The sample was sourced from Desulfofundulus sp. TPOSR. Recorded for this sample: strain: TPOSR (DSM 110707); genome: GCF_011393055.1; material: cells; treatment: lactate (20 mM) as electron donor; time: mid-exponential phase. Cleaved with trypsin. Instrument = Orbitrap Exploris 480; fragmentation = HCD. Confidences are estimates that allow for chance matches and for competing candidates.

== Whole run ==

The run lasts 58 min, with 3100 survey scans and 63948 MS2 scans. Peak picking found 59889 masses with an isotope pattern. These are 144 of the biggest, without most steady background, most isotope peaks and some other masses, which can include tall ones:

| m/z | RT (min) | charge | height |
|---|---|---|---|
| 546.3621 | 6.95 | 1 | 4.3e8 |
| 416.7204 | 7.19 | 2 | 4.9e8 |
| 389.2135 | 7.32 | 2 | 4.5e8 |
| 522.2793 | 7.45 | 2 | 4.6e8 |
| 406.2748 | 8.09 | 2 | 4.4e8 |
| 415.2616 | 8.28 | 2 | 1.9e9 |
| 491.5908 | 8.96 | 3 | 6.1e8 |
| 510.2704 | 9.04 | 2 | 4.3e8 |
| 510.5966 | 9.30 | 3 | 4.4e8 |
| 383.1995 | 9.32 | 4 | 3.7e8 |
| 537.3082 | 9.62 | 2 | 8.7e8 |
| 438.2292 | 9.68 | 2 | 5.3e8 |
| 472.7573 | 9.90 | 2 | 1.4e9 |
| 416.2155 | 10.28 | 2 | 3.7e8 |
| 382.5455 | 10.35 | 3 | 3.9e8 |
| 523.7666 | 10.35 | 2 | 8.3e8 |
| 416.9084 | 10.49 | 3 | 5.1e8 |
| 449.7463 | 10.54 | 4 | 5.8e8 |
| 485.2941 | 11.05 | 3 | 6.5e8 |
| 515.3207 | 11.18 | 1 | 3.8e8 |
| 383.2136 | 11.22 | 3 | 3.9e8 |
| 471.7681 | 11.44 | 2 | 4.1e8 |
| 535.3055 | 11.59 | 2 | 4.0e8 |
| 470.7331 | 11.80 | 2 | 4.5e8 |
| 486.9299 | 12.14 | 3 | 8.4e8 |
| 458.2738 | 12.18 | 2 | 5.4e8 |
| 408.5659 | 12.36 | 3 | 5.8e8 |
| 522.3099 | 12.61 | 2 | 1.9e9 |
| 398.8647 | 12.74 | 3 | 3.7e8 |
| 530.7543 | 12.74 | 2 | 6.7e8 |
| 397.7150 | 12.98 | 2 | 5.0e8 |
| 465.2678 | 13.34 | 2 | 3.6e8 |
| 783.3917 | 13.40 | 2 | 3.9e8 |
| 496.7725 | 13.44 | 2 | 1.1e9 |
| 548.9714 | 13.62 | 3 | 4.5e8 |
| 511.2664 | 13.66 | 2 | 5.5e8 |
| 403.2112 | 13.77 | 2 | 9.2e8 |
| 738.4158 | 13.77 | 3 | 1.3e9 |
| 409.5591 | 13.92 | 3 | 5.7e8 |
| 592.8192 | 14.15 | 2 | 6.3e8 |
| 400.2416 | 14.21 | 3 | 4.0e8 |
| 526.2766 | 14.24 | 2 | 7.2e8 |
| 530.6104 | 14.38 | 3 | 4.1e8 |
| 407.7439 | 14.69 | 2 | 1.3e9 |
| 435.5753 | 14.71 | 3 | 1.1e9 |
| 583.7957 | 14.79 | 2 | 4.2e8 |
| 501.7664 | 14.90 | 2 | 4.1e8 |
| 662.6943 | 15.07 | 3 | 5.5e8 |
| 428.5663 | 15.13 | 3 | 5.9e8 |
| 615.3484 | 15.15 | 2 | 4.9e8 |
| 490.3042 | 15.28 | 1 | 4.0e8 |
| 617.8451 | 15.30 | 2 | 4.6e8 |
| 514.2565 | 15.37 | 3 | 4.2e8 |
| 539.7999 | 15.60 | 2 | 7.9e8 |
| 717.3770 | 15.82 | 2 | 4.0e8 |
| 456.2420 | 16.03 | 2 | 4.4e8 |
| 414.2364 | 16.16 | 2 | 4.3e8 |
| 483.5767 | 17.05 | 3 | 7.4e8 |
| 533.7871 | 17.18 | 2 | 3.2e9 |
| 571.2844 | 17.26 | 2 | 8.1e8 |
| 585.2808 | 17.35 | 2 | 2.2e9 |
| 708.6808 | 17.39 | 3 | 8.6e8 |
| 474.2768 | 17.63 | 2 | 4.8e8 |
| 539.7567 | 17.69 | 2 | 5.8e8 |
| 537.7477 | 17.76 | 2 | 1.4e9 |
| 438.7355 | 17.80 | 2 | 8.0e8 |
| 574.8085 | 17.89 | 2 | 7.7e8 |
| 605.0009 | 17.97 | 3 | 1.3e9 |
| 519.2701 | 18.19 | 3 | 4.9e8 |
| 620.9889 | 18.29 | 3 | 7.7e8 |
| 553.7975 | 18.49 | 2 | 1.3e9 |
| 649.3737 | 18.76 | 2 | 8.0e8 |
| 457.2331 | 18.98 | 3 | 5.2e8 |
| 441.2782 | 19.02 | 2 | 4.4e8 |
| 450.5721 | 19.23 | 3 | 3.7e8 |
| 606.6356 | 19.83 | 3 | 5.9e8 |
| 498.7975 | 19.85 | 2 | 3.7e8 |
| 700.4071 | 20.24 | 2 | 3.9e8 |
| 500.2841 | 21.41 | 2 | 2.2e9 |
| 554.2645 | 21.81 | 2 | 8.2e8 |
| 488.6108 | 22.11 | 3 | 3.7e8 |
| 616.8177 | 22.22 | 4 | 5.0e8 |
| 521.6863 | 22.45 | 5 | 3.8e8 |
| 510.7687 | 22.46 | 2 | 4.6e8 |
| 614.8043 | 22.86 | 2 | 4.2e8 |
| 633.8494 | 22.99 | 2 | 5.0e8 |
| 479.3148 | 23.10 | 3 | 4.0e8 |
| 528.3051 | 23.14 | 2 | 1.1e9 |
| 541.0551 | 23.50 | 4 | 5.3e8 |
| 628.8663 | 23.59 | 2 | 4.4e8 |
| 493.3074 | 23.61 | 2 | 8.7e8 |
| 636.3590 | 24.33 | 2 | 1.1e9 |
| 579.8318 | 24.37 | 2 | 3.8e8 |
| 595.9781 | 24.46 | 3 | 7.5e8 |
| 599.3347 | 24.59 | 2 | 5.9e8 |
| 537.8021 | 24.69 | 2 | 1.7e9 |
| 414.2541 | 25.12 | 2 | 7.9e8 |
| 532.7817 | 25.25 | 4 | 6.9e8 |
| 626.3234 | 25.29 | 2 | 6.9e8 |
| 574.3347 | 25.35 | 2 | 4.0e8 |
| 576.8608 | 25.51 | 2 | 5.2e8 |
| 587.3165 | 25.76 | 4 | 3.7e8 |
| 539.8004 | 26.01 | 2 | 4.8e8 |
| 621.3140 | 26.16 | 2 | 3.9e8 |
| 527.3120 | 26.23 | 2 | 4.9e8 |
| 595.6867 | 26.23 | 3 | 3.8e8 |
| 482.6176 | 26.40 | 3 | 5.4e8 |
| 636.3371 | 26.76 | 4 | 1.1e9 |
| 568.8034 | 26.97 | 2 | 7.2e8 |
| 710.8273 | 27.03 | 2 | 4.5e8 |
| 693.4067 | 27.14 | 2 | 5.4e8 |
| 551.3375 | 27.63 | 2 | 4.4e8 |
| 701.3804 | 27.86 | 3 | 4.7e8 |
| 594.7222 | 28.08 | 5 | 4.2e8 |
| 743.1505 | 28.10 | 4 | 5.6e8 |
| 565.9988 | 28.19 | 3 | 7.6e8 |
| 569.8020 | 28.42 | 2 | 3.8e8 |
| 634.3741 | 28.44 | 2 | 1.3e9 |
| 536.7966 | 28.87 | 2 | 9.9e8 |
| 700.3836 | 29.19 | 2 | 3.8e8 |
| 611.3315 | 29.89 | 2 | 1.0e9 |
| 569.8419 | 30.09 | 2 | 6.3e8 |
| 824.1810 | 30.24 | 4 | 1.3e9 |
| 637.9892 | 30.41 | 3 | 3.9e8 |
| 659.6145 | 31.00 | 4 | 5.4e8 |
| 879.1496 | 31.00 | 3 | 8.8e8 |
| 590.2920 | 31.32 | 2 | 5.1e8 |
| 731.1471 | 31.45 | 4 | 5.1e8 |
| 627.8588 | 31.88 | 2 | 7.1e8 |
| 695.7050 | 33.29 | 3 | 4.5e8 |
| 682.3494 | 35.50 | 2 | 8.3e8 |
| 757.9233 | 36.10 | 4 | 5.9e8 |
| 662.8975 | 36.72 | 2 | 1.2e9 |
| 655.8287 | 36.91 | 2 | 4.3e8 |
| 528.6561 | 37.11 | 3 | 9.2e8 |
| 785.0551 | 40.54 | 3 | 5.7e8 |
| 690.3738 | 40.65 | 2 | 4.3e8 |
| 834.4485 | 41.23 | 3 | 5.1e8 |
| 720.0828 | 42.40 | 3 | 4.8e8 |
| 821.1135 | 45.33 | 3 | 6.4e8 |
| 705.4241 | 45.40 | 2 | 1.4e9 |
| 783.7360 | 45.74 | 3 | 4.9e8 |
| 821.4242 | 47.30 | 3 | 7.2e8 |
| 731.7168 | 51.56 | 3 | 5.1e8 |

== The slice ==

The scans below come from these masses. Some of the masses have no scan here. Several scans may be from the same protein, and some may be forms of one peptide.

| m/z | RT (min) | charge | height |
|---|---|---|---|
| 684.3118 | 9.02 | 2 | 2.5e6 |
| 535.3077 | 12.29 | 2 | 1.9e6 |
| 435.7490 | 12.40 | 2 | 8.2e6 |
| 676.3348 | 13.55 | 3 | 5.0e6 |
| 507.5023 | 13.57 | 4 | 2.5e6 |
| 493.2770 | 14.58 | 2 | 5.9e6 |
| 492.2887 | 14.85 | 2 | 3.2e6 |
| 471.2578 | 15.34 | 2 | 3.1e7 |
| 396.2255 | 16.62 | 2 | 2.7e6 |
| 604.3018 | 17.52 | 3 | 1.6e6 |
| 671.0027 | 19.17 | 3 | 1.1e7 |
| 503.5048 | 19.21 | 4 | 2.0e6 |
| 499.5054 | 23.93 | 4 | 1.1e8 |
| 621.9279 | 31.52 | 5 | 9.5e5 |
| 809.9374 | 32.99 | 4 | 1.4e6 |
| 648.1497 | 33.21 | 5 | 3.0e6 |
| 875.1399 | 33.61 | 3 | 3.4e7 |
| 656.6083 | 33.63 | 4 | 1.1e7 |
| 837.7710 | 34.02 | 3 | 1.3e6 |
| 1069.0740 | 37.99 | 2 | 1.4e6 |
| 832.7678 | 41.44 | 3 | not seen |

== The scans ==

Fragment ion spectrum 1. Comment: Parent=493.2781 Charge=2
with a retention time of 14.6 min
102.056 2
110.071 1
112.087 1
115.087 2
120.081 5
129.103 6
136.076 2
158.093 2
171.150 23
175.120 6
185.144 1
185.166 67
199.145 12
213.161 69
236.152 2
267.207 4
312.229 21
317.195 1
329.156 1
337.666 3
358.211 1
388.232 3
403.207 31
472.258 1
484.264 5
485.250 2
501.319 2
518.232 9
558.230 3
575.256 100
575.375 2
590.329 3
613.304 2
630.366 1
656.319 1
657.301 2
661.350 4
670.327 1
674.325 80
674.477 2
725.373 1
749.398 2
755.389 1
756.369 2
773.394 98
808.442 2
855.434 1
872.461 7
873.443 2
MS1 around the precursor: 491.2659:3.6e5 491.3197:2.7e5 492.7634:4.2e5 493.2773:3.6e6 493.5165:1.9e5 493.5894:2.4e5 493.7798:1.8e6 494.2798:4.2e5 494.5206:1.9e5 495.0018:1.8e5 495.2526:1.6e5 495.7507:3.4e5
Candidate: LVVVGDGNGR (99%)
Peak labels: R-NH3 immonium = 112.087; y(1)-NH3 = 158.093; VV-CO internal = 171.150; y(1) = 175.120; a(2) = 185.166; VV internal = 199.145; b(2) = 213.161; b(3) = 312.229; y(3)-NH3 = 329.156; y(7)++ = 337.666; y(4) = 403.207; y(5) = 518.232; y(6)-NH3 = 558.230; y(6) = 575.256; y(7)-H2O = 656.319; y(7)-NH3 = 657.301; y(7) = 674.325; y(8)-H2O = 755.389; y(8)-NH3 = 756.369; y(8) = 773.394; y(9)-NH3 = 855.434; y(9) = 872.461

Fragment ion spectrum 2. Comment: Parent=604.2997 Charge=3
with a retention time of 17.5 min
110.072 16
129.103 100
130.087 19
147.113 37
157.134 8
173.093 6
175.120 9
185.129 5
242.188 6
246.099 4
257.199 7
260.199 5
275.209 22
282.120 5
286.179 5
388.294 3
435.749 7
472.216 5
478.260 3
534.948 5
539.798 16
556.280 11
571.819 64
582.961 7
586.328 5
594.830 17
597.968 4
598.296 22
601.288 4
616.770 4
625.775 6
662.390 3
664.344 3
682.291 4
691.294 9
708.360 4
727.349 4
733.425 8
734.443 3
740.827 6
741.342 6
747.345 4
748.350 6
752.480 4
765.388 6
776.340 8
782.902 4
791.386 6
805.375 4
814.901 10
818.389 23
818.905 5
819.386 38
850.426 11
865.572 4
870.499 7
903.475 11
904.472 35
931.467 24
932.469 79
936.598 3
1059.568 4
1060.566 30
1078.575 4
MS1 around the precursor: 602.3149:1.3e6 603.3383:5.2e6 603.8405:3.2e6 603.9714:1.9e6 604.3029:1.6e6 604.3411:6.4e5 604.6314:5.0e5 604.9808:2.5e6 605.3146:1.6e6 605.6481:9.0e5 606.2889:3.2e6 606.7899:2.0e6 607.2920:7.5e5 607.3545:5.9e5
Candidate: GSHNANNM(+15.99)VHATMVALK (99%)
Peak labels: H immonium = 110.072; y(1)-H2O = 129.103; y(1)-NH3 = 130.087; y(1) = 147.113; y(2)-H2O = 242.188; y(2) = 260.199; b(3) = 282.120; y(8)++ = 435.749; y(15)+++ = 556.280; precursor-CH4SO+++ = 582.961; precursor-H2O+++ = 598.296; b(12)-H2O++ = 616.770; b(12)++ = 625.775; y(6) = 662.390; b(13)-H2O++ = 682.291; b(13)++ = 691.294; y(13)++ = 708.360; y(7) = 733.425; b(14)++ = 740.827; y(14)++ = 765.388; b(15)++ = 776.340; y(8) = 870.499

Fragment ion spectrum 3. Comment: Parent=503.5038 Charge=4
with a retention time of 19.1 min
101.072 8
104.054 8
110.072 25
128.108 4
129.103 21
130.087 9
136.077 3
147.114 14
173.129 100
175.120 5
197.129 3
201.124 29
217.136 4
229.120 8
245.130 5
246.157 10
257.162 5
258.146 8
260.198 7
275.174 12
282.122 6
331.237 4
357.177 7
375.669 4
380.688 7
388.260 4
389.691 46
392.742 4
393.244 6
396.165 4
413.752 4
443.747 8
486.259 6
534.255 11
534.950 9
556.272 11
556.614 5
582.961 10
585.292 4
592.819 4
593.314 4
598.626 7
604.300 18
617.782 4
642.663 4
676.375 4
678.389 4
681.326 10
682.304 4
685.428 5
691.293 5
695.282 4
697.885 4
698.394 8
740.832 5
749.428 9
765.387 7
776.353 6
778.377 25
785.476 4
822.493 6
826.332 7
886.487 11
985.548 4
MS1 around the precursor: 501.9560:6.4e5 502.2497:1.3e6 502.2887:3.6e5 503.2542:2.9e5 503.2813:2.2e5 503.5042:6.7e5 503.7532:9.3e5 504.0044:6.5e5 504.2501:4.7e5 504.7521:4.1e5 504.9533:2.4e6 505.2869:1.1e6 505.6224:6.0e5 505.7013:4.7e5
Compared with scan 2, this peptide measures about 200.11 Da heavier. The peaks in common include scan 2's y(1), y(2) and y(14)++.
Candidate: SLGSHNANNMVHATM(+15.99)VALK (99%)
Peak labels: M immonium = 104.054; H immonium = 110.072; y(1)-H2O = 129.103; y(1)-NH3 = 130.087; y(1) = 147.114; a(2) = 173.129; b(2) = 201.124; b(3) = 258.146; y(2) = 260.198; GSH internal = 282.122; y(3) = 331.237; GSHN internal = 396.165; y(8)++ = 443.747; y(16)+++ = 585.292; y(17)+++ = 604.300; y(6) = 678.389; y(7)-CH4SO = 685.428; y(7) = 749.428; y(14)++ = 765.387; y(8)-CH4SO = 822.493; y(8) = 886.487; y(9) = 985.548

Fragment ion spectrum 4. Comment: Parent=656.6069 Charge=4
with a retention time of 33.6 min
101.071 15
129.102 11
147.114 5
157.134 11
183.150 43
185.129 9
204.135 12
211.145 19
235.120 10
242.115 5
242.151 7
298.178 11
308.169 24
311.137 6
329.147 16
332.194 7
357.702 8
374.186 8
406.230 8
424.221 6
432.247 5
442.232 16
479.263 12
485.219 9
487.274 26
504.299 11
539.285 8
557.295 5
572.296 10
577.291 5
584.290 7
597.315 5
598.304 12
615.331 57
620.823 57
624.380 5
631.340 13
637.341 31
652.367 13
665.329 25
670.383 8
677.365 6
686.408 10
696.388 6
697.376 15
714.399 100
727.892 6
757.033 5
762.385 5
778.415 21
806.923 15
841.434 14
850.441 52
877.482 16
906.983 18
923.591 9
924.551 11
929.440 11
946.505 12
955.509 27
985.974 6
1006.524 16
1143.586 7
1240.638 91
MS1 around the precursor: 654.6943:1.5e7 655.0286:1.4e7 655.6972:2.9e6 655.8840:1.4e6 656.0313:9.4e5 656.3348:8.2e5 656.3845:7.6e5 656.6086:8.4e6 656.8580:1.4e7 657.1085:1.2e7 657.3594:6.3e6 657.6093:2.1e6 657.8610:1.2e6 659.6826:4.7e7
Candidate: KNMIQVPLSGTTIPHEVIGEFGAGK (99%)
Peak labels: Q immonium = 101.071; y(1)-H2O = 129.102; y(1) = 147.114; PL-CO internal = 183.150; y(2) = 204.135; PL internal = 211.145; PH internal = 235.120; IQ internal = 242.151; PLS internal = 298.178; b(5)++ = 308.169; y(4) = 332.194; b(6)++ = 357.702; b(3) = 374.186; b(7)++ = 406.230; y(5) = 479.263; b(4) = 487.274; PLSGTT internal = 557.295; y(11)++ = 572.296; b(5)-H2O = 597.315; b(5)-NH3 = 598.304; b(5) = 615.331; y(12)++ = 620.823; y(19)+++ = 637.341; y(7) = 665.329; y(13)++ = 677.365; a(6) = 686.408; b(6)-H2O = 696.388; b(6)-NH3 = 697.376; b(6) = 714.399; y(14)++ = 727.892; y(8) = 778.415; y(16)++ = 806.923; y(17)-H2O++ = 841.434; y(17)++ = 850.441; y(9) = 877.482; y(18)++ = 906.983; y(19)-H2O++ = 946.505; y(19)++ = 955.509; y(10) = 1006.524; y(11) = 1143.586; y(12) = 1240.638

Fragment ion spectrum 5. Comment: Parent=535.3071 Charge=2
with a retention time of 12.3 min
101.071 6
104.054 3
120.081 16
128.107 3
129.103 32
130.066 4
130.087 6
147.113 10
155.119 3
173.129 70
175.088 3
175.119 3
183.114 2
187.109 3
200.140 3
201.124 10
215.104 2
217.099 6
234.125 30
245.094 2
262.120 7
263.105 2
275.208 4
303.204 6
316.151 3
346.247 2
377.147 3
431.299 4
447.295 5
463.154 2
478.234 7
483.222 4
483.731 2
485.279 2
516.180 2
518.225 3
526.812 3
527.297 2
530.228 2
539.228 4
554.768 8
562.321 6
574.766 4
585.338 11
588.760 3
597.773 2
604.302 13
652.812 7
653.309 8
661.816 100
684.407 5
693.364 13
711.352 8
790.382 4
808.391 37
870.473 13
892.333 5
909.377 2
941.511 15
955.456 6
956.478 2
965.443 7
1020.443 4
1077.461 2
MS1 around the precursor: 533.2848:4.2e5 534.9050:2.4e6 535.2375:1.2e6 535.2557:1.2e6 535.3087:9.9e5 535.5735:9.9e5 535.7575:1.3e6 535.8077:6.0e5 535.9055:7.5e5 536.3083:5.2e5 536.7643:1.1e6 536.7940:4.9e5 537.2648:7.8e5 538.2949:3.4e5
Candidate: KAGEVPEAIR (80%); else other (20%)
Peak labels: y(1) = 175.119; b(2)-NH3 = 183.114; b(2) = 200.140; b(5) = 485.279; y(5) = 585.338; y(6) = 684.407; b(7)-H2O = 693.364; y(8) = 870.473; y(9) = 941.511

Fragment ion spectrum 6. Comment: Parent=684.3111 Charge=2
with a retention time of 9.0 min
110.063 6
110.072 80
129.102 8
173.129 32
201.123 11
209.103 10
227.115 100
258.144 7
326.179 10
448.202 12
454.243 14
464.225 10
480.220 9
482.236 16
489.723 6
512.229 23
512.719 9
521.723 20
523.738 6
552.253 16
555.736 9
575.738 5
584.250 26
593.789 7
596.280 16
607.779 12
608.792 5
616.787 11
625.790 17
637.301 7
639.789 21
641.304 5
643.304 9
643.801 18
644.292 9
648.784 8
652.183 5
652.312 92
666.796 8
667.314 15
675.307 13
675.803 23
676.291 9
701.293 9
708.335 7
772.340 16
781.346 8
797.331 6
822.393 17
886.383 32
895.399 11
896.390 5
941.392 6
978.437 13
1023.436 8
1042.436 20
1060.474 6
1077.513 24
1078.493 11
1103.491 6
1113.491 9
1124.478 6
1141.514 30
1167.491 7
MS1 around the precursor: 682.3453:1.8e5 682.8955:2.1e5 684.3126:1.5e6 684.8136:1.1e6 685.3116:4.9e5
Candidate: SLGSHNANNM(+15.99)VHA (99%)
Peak labels: H immonium = 110.072; a(2) = 173.129; b(2) = 201.123; y(2)-H2O = 209.103; y(2) = 227.115; b(3) = 258.144; y(3) = 326.179; b(9)++ = 448.202; a(5) = 454.243; b(5)-H2O = 464.225; b(5) = 482.236; y(9)++ = 512.229; b(10)-H2O++ = 512.719; b(10)++ = 521.723; y(10)-CH4SO++ = 523.738; y(11)-CH4SO++ = 552.253; y(10)++ = 555.736; y(11)-NH3++ = 575.738; y(11)++ = 584.250; b(6) = 596.280; y(6)-CH4SO = 637.301; b(12)++ = 639.789; precursor-CH4SO++ = 652.312; b(7) = 667.314; precursor-H2O++ = 675.307; precursor-NH3++ = 675.803; y(6) = 701.293; y(7) = 772.340; b(8) = 781.346; y(8) = 886.383; b(9) = 895.399; b(10)-CH4SO = 978.437; y(9) = 1023.436; b(10) = 1042.436; y(11)-CH4SO = 1103.491; b(11)-NH3 = 1124.478; b(11) = 1141.514; y(11) = 1167.491

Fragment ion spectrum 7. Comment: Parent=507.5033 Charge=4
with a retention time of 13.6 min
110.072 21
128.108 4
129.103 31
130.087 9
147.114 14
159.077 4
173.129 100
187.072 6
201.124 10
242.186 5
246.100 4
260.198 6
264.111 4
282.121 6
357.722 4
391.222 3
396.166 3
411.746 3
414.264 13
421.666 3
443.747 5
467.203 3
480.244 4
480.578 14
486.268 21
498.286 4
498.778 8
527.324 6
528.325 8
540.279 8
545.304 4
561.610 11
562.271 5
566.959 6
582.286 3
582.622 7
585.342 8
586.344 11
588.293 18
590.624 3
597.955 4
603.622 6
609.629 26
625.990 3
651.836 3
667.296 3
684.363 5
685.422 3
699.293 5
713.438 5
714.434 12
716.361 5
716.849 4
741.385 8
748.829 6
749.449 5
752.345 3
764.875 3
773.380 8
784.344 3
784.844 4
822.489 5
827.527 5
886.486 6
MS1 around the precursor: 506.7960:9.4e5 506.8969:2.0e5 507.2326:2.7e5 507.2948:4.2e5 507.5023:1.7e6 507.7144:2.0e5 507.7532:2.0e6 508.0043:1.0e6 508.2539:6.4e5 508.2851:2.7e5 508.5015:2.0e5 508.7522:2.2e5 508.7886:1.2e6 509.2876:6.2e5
Relative to scan 3, the neutral mass is about 16.00 Da heavier. The peaks in common include that scan's b(2), y(1), y(2), y(8) and y(8)++. Moved by the same mass, divided by the ion's charge: that scan's y(14)++ to 773.380, y(16)+++ to 590.624, y(17)+++ to 609.629.
Candidate: SLGSHNANNM(+15.99)VHATM(+15.99)VALK (90%)
Peak labels: H immonium = 110.072; y(1)-H2O = 129.103; y(1)-NH3 = 130.087; y(1) = 147.114; a(2) = 173.129; b(2) = 201.124; y(2)-H2O = 242.186; y(2) = 260.198; GSH-H2O internal = 264.111; GSH internal = 282.121; GSHN internal = 396.166; y(8)-CH4SO++ = 411.746; y(8)++ = 443.747; y(15)+++ = 561.610; y(16)+++ = 590.624; y(17)+++ = 609.629; y(13)-CH4SO++ = 684.363; y(13)++ = 716.361; y(14)-CH4SO++ = 741.385; y(14)-NH3++ = 764.875; y(14)++ = 773.380; y(8)-CH4SO = 822.489; y(8) = 886.486

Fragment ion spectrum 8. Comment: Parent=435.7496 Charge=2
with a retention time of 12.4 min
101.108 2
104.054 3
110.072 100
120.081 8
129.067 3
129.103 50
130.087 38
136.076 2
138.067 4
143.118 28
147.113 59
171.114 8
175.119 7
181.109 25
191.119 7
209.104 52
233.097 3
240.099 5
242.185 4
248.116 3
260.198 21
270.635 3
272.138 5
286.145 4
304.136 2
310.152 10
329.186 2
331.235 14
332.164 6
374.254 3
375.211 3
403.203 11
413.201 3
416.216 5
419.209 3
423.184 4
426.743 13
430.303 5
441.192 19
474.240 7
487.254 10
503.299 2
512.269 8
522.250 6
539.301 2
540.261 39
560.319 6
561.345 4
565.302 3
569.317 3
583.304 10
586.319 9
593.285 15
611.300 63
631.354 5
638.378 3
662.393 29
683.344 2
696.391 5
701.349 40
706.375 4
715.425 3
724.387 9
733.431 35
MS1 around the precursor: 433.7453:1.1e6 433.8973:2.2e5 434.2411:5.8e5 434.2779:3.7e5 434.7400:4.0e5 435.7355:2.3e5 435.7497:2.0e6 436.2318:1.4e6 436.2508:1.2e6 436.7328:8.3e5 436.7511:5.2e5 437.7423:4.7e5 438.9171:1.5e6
Relative to scan 2, this peptide measures about 940.39 Da lighter. Shared peaks include that scan's y(1), y(2), y(6) and y(7). Moved by the same mass, divided by the ion's charge: that scan's b(14)++ to 270.635 (b(5)++ here).
Candidate: HATMVALK (99%)
Peak labels: K immonium = 101.108; M immonium = 104.054; H immonium = 110.072; y(1)-H2O = 129.103; y(1)-NH3 = 130.087; VA-CO internal = 143.118; y(1) = 147.113; VA internal = 171.114; a(2) = 181.109; b(2) = 209.104; TM internal = 233.097; y(2)-H2O = 242.185; y(2) = 260.198; b(5)++ = 270.635; ATM internal = 304.136; b(3) = 310.152; y(3) = 331.235; TMV internal = 332.164; ATMV internal = 403.203; a(4) = 413.201; b(4)-H2O = 423.184; precursor-H2O++ = 426.743; y(4) = 430.303; b(4) = 441.192; a(5) = 512.269; b(5)-H2O = 522.250; b(5) = 540.261; y(5) = 561.345; a(6) = 583.304; b(6)-H2O = 593.285; b(6) = 611.300; y(6) = 662.393; a(7) = 696.391; b(7)-H2O = 706.375; y(7)-H2O = 715.425; b(7) = 724.387; y(7) = 733.431

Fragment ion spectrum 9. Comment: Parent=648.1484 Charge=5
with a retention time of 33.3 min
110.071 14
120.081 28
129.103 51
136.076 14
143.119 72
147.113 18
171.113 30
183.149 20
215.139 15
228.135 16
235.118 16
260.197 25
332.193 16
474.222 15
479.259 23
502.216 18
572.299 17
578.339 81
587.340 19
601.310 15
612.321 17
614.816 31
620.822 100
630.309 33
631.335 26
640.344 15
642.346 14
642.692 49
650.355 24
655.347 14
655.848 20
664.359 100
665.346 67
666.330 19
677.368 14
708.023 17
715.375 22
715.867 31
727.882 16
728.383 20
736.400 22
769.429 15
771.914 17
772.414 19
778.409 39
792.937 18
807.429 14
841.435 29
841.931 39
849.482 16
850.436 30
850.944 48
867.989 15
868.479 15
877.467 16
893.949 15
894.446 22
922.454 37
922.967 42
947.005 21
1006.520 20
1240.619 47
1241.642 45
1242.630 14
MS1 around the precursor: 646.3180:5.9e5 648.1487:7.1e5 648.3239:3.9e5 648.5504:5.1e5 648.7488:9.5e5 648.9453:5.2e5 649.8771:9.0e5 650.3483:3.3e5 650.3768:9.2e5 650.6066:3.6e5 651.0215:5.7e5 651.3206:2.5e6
Against scan 4, this peptide measures about 613.31 Da heavier. The peaks in common include that scan's y(9), y(10), y(11)++, y(12), y(12)++, y(13)++, y(14)++ and y(17)++. Shifted by that mass, divided by the ion's charge: scan 4's b(5)++ to 614.816 (b(11)++ here), b(6)++ to 664.359 (b(12)++ here).
Candidate: GIEDAKKNMIQVPLSGTTIPHEVIGEFGAGK (99%)
Peak labels: H immonium = 110.071; F immonium = 120.081; y(1)-H2O = 129.103; a(2) = 143.119; y(1) = 147.113; b(2) = 171.113; TI internal = 215.139; QV internal = 228.135; PH internal = 235.118; y(4) = 332.193; y(5) = 479.259; y(11)++ = 572.299; b(11)++ = 614.816; y(12)++ = 620.822; b(12)-H2O++ = 655.347; b(12)-NH3++ = 655.848; b(12)++ = 664.359; y(13)++ = 677.368; y(14)++ = 727.882; y(14)++ isotope = 728.383; b(14)++ = 769.429; y(8) = 778.409; b(16)++ = 841.435; y(17)-NH3++ = 841.931; y(17)++ = 850.436; y(17)++ isotope = 850.944; y(9) = 877.467; y(19)-NH3++ = 947.005; y(10) = 1006.520; y(12) = 1240.619

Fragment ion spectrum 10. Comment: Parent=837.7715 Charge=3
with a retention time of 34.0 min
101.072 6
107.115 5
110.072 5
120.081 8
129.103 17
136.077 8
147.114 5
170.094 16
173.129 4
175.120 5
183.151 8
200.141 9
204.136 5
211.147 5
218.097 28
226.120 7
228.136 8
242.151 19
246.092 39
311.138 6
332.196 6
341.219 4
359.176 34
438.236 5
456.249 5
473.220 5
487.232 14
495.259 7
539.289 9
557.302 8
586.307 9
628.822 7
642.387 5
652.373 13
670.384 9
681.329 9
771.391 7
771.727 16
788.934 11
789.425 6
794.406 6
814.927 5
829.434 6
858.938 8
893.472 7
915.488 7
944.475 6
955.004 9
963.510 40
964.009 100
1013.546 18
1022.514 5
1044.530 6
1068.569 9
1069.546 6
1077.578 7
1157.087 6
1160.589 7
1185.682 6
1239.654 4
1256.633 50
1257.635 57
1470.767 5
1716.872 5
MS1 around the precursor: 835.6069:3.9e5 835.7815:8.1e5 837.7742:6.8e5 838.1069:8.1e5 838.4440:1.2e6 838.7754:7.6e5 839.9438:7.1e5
Candidate: no confident match

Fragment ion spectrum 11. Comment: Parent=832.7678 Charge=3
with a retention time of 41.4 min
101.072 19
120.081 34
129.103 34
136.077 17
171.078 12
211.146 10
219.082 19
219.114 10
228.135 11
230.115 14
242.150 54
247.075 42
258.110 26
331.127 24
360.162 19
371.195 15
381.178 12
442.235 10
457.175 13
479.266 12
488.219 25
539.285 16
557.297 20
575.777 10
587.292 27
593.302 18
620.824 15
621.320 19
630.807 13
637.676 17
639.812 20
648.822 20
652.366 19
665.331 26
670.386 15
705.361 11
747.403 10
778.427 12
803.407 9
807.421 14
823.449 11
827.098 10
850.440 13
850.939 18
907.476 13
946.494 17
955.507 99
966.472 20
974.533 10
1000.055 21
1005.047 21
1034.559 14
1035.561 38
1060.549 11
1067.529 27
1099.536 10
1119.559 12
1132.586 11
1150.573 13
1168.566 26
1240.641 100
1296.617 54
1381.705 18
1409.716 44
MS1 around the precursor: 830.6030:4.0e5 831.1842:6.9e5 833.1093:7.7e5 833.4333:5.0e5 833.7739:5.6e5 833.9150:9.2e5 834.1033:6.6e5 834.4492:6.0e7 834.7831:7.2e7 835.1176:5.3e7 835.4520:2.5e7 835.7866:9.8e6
Relative to scan 4, the neutral mass is about 127.12 Da lighter. The peaks in common include scan 4's y(5), y(7), y(12), y(12)++, y(17)++ and y(19)++. Moved by the same mass: scan 4's b(3) to 247.075 (b(2) here), b(4) to 360.162 (b(3) here), b(5) to 488.219 (b(4) here), b(6) to 587.292 (b(5) here).
Candidate: N(+0.98)MIQVPLSGTTIPHEVIGEFGAGK (90%)
Peak labels: Q immonium = 101.072; F immonium = 120.081; y(1)-H2O = 129.103; a(2) = 219.082; b(2) = 247.075; b(3) = 360.162; y(5) = 479.266; b(4) = 488.219; PLSGTT internal = 557.297; b(5) = 587.292; y(12)++ = 620.824; y(12)++ isotope = 621.320; y(7) = 665.331; precursor-NH3+++ = 827.098; y(17)++ = 850.440; b(16)-H2O++ = 850.939; b(17)-H2O++ = 907.476; y(19)-H2O++ = 946.494; y(19)++ = 955.507; y(20)++ = 1005.047; y(21)-NH3++ = 1060.549; y(12) = 1240.641

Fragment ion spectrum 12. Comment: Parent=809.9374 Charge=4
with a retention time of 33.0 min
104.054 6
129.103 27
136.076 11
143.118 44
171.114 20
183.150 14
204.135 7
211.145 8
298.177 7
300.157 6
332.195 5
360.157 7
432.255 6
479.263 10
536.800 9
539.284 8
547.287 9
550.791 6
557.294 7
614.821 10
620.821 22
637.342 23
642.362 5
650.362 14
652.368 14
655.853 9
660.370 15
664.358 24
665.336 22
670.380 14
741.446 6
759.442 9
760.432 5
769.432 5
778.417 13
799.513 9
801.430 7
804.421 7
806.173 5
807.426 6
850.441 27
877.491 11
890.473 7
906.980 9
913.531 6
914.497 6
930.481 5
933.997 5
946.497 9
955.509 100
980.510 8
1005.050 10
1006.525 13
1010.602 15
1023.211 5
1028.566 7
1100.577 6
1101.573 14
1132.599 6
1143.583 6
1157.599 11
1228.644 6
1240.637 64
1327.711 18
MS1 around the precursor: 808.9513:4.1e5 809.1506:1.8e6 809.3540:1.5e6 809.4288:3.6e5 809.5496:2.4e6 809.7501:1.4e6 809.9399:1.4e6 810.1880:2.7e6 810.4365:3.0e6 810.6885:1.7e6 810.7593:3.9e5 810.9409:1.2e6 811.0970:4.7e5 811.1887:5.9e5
The same neutral mass as scan 9, in a different charge state and at about the same time. The peaks in common include scan 9's b(14)++, y(4), y(5), y(8), y(10), y(12), y(12)++ and y(17)++.
Candidate: GIEDAKKNMIQVPLSGTTIPHEVIGEFGAGK (99%)
Peak labels: M immonium = 104.054; y(1)-H2O = 129.103; a(2) = 143.118; b(2) = 171.114; PL-CO internal = 183.150; y(2) = 204.135; PL internal = 211.145; PLS internal = 298.177; b(3) = 300.157; y(4) = 332.195; y(5) = 479.263; b(10)++ = 550.791; PLSGTT internal = 557.294; b(11)++ = 614.821; y(12)++ = 620.821; y(19)+++ = 637.342; b(12)-NH3++ = 655.853; b(12)++ = 664.358; y(7) = 665.336; b(14)++ = 769.432; y(8) = 778.417; b(15)-NH3++ = 804.421; y(17)++ = 850.441; y(9) = 877.491; y(18)++ = 906.980; b(18)-NH3++ = 933.997; y(19)-H2O++ = 946.497; y(19)++ = 955.509; y(20)++ = 1005.050; y(10) = 1006.525; b(10) = 1100.577; y(11) = 1143.583; b(11) = 1228.644; y(12) = 1240.637; b(12) = 1327.711

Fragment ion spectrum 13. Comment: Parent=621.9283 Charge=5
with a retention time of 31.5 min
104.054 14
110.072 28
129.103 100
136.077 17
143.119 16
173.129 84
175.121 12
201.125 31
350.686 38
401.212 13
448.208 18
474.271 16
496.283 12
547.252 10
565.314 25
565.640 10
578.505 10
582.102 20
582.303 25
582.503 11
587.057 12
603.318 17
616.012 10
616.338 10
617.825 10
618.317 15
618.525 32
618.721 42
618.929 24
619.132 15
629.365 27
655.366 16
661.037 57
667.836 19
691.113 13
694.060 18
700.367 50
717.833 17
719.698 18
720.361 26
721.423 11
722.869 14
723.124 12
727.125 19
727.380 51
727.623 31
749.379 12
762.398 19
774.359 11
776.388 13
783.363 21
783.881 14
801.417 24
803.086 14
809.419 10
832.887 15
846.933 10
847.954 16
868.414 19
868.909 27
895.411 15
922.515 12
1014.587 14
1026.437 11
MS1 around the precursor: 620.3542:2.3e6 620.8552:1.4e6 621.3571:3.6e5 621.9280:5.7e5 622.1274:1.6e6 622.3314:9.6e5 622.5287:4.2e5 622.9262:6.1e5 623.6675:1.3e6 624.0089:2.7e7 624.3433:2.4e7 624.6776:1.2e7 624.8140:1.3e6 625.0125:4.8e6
Compared with scan 6, the neutral mass is about 1738.00 Da heavier. The peaks in common include scan 6's b(2), b(9) and b(9)++.
Candidate: SLGSHNANNMVHATMVALKSLKTPEEVAR (99%)
Peak labels: M immonium = 104.054; H immonium = 110.072; a(2) = 173.129; y(1) = 175.121; b(2) = 201.125; y(6)++ = 350.686; y(7)++ = 401.212; b(9)++ = 448.208; y(4) = 474.271; y(10)++ = 565.314; y(5) = 603.318; precursor-H2O^5 = 618.317; precursor-NH3^5 = 618.525; precursor-NH3^5 isotope = 618.721; y(11)++ = 629.365; y(18)+++ = 661.037; y(19)+++ = 694.060; y(6) = 700.367; b(14)++ = 717.833; y(13)++ = 721.423; b(15)-H2O++ = 774.359; b(15)++ = 783.363; y(7) = 801.417; b(16)++ = 832.887; b(17)++ = 868.414; b(17)++ isotope = 868.909; b(9) = 895.411; y(17)++ = 922.515; b(10) = 1026.437

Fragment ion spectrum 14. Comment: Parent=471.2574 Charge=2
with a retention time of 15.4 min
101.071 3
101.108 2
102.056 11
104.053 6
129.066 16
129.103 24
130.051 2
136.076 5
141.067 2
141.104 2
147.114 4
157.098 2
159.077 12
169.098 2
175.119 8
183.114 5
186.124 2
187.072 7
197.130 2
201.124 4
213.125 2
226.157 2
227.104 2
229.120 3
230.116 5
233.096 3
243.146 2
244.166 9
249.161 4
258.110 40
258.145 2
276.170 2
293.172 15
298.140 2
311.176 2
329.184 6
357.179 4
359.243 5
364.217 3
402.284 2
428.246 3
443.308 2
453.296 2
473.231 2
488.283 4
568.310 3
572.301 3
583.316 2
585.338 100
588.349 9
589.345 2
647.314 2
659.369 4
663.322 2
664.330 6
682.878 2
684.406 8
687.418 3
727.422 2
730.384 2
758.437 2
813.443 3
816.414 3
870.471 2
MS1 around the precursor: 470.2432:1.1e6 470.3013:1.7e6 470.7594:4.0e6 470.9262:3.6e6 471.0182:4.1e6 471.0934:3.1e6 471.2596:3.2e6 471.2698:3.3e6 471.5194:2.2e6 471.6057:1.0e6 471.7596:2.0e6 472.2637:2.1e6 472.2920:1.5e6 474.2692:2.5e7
Candidate: AGEVPEAIR (99%)
Peak labels: a(2) = 101.071; E immonium = 102.056; b(2) = 129.066; GE-CO internal = 159.077; y(1) = 175.119; GE internal = 187.072; VP internal = 197.130; EV-CO internal = 201.124; PE internal = 227.104; EV internal = 229.120; a(3) = 230.116; b(3) = 258.110; y(5)++ = 293.172; PEA internal = 298.140; a(4) = 329.184; b(4) = 357.179; y(3) = 359.243; y(4) = 488.283; y(5)-NH3 = 568.310; y(5) = 585.338; y(6) = 684.406; y(7) = 813.443; y(8) = 870.471

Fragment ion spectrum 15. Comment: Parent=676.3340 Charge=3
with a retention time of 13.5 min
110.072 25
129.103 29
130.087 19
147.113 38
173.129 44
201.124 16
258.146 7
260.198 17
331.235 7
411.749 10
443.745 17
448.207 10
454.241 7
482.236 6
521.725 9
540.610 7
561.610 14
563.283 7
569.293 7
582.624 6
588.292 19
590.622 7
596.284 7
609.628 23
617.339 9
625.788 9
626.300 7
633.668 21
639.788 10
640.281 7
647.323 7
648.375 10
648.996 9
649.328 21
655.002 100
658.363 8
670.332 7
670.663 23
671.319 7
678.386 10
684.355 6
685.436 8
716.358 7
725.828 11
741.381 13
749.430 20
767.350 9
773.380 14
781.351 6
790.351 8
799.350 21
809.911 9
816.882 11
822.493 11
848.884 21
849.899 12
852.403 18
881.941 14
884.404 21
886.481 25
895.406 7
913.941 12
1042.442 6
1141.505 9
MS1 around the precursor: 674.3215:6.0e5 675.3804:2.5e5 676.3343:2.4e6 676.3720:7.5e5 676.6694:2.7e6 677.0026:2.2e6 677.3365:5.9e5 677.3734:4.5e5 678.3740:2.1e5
The same neutral mass as scan 7, at another charge and at about the same time. The peaks in common include that scan's y(1), y(2), y(8), y(8)++, y(13)++, y(14)++, y(16)+++ and y(17)+++.
Candidate: SLGSHNANNM(+15.99)VHATM(+15.99)VALK (99%)
Peak labels: H immonium = 110.072; y(1)-H2O = 129.103; y(1)-NH3 = 130.087; y(1) = 147.113; a(2) = 173.129; b(2) = 201.124; b(3) = 258.146; y(2) = 260.198; y(3) = 331.235; y(8)-CH4SO++ = 411.749; y(8)++ = 443.745; b(9)++ = 448.207; a(5) = 454.241; b(5) = 482.236; b(10)++ = 521.725; y(16)+++ = 590.622; b(6) = 596.284; y(17)+++ = 609.628; b(12)++ = 639.788; y(18)+++ = 647.323; precursor-CH4SO+++ = 655.002; precursor-H2O+++ = 670.332; precursor-NH3+++ = 670.663; y(6) = 678.386; y(13)++ = 716.358; b(14)++ = 725.828; y(14)-CH4SO++ = 741.381; y(7) = 749.430; y(14)++ = 773.380; b(15)-H2O++ = 790.351; b(15)++ = 799.350; b(16)++ = 848.884; y(17)-CH4SO++ = 881.941; b(17)++ = 884.404; y(8) = 886.481; b(9) = 895.406; y(17)++ = 913.941; b(10) = 1042.442; b(11) = 1141.505

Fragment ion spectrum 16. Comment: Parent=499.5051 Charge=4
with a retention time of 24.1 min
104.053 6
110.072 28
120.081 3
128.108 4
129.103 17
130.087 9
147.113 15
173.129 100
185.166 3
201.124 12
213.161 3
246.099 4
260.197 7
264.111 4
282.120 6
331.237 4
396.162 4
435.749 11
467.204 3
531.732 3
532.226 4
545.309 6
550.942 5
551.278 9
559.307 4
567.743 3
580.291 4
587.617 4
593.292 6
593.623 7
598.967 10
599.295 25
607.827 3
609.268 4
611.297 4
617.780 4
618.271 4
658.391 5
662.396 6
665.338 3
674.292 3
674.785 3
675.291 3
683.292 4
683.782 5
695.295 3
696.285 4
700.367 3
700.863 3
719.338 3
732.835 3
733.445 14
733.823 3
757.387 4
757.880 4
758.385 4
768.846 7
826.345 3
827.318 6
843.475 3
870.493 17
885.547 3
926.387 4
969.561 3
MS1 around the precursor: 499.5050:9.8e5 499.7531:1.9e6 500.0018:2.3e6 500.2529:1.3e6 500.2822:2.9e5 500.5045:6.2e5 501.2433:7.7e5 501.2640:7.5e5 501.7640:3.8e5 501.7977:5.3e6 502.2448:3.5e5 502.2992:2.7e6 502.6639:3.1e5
Against scan 3, the neutral mass is about 15.99 Da lighter. Recurring here: scan 3's b(2), y(1), y(2) and y(3). Moved by the same mass, divided by the ion's charge: scan 3's y(6) to 662.396, y(8) to 870.493, y(8)++ to 435.749, y(9) to 969.561, y(14)++ to 757.387.
Candidate: SLGSHNANNMVHATMVALK (99%)
Peak labels: M immonium = 104.053; H immonium = 110.072; y(1)-H2O = 129.103; y(1)-NH3 = 130.087; y(1) = 147.113; a(2) = 173.129; b(2) = 201.124; y(2) = 260.197; GSH-H2O internal = 264.111; GSH internal = 282.120; y(3) = 331.237; GSHN internal = 396.162; y(8)++ = 435.749; y(15)+++ = 550.942; y(15)+++ isotope = 551.278; y(17)+++ = 598.967; y(11)++ = 607.827; y(6) = 662.396; y(13)++ = 700.367; y(13)++ isotope = 700.863; y(14)++ = 757.387; y(8) = 870.493; y(9) = 969.561

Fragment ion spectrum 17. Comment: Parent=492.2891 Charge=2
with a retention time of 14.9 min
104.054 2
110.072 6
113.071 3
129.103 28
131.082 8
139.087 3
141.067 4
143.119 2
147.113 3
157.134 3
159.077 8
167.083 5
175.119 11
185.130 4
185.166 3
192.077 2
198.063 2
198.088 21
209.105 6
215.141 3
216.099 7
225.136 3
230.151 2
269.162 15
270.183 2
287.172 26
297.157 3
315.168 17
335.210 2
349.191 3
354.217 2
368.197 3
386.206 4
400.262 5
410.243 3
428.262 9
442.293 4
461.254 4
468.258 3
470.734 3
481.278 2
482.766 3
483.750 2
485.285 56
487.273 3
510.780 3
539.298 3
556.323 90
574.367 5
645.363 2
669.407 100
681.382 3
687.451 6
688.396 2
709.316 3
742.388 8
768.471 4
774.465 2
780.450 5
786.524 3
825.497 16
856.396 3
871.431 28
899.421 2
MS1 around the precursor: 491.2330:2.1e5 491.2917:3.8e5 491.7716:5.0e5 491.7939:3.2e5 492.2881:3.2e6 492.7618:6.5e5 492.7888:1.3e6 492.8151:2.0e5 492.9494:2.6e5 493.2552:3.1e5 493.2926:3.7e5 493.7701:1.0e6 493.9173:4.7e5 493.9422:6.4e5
Candidate: GTGVIAGGPVR (99%)
Peak labels: a(2) = 131.082; b(2)-H2O = 141.067; IA-CO internal = 157.134; b(2) = 159.077; y(1) = 175.119; IA internal = 185.130; b(3)-H2O = 198.088; b(3) = 216.099; GVI internal = 270.183; a(4) = 287.172; b(4)-H2O = 297.157; b(4) = 315.168; y(7)++ = 335.210; y(3)-NH3 = 354.217; b(5)-H2O = 410.243; y(4) = 428.262; y(5)-NH3 = 468.258; b(6)-H2O = 481.278; y(5) = 485.285; y(6)-NH3 = 539.298; y(6) = 556.323; y(7) = 669.407; y(8) = 768.471; y(9) = 825.497

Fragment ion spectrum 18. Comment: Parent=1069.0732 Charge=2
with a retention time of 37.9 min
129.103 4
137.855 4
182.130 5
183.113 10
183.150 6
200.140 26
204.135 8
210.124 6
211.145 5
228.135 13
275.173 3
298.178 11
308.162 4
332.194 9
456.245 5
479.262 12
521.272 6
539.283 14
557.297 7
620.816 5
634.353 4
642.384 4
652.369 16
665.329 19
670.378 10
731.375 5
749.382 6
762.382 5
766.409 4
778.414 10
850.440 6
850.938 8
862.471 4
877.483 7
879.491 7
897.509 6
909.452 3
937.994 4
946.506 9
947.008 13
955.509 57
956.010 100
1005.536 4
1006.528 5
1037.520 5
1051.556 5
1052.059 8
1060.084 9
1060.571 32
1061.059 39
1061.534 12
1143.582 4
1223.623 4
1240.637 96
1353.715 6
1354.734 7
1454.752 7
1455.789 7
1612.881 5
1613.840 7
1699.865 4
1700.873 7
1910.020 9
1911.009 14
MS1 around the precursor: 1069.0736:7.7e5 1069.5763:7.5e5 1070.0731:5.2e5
Against scan 4, the neutral mass is about 486.27 Da lighter. Recurring here: scan 4's y(8), y(9), y(10), y(11), y(12), y(12)++, y(17)++ and y(19)++. Shifted by that mass: that scan's b(6) to 228.135 (b(2) here).
Candidate: QVPLSGTTIPHEVIGEFGAGK (99%)
Peak labels: y(1)-H2O = 129.103; PL-CO internal = 183.150; a(2) = 200.140; y(2) = 204.135; b(2)-H2O = 210.124; PL internal = 211.145; b(2) = 228.135; y(3) = 275.173; PLS internal = 298.178; b(3)-NH3 = 308.162; y(4) = 332.194; PLSGT internal = 456.245; y(5) = 479.262; PLSGTT internal = 557.297; y(12)++ = 620.816; y(7) = 665.329; b(8)-H2O = 766.409; y(8) = 778.414; y(17)++ = 850.440; y(17)++ isotope = 850.938; y(9) = 877.483; b(9)-H2O = 879.491; b(9) = 897.509; y(19)-H2O++ = 946.506; y(19)-H2O++ isotope = 947.008; y(19)++ = 955.509; y(19)++ isotope = 956.010; y(10) = 1006.528; precursor-NH3++ = 1060.571; y(11) = 1143.582; y(12)-NH3 = 1223.623; y(12) = 1240.637; y(13) = 1353.715; b(14)-NH3 = 1455.789; y(17) = 1699.865; y(17) isotope = 1700.873; y(19) = 1910.020; y(19) isotope = 1911.009

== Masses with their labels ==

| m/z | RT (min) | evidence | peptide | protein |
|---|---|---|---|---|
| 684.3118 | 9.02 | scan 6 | SLGSHNANNM(+15.99)VHA | rpsE |
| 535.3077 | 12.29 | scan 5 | KAGEVPEAIR (uncertain) | rpsE, if the peptide is right |
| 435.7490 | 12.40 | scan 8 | HATMVALK | rpsE |
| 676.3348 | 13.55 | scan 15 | SLGSHNANNM(+15.99)VHATM(+15.99)VALK | rpsE |
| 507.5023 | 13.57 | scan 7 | SLGSHNANNM(+15.99)VHATM(+15.99)VALK | rpsE |
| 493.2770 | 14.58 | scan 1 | LVVVGDGNGR | rpsE |
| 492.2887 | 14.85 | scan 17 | GTGVIAGGPVR | rpsE |
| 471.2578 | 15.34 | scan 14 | AGEVPEAIR | rpsE |
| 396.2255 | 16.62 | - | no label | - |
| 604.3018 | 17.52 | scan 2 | GSHNANNM(+15.99)VHATMVALK | rpsE |
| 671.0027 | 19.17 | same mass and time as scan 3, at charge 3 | SLGSHNANNMVHATM(+15.99)VALK | rpsE |
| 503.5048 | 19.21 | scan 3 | SLGSHNANNMVHATM(+15.99)VALK | rpsE |
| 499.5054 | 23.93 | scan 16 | SLGSHNANNMVHATMVALK | rpsE |
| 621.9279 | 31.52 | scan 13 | SLGSHNANNMVHATMVALKSLKTPEEVAR | rpsE |
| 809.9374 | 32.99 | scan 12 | GIEDAKKNMIQVPLSGTTIPHEVIGEFGAGK | rpsE |
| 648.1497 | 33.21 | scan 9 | GIEDAKKNMIQVPLSGTTIPHEVIGEFGAGK | rpsE |
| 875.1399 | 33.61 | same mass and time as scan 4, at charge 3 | KNMIQVPLSGTTIPHEVIGEFGAGK | rpsE |
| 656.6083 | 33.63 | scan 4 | KNMIQVPLSGTTIPHEVIGEFGAGK | rpsE |
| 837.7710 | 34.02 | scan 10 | no label | - |
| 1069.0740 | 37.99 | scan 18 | QVPLSGTTIPHEVIGEFGAGK | rpsE |
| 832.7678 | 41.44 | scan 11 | N(+0.98)MIQVPLSGTTIPHEVIGEFGAGK | rpsE |

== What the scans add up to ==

- Scans 1, 2, 3, 4, 6, 7, 8, 9, 11, 12, 13, 14, 15, 16, 17 and 18: 12 peptides of Small ribosomal subunit protein uS5 (rpsE, A0A1M6G9G6, Desulfofundulus thermosubterraneus). These scans cover residues 36-45, 53-61, 63-93, 102-112 and 127-155 of its 166 residues. Scan 5 may belong here too.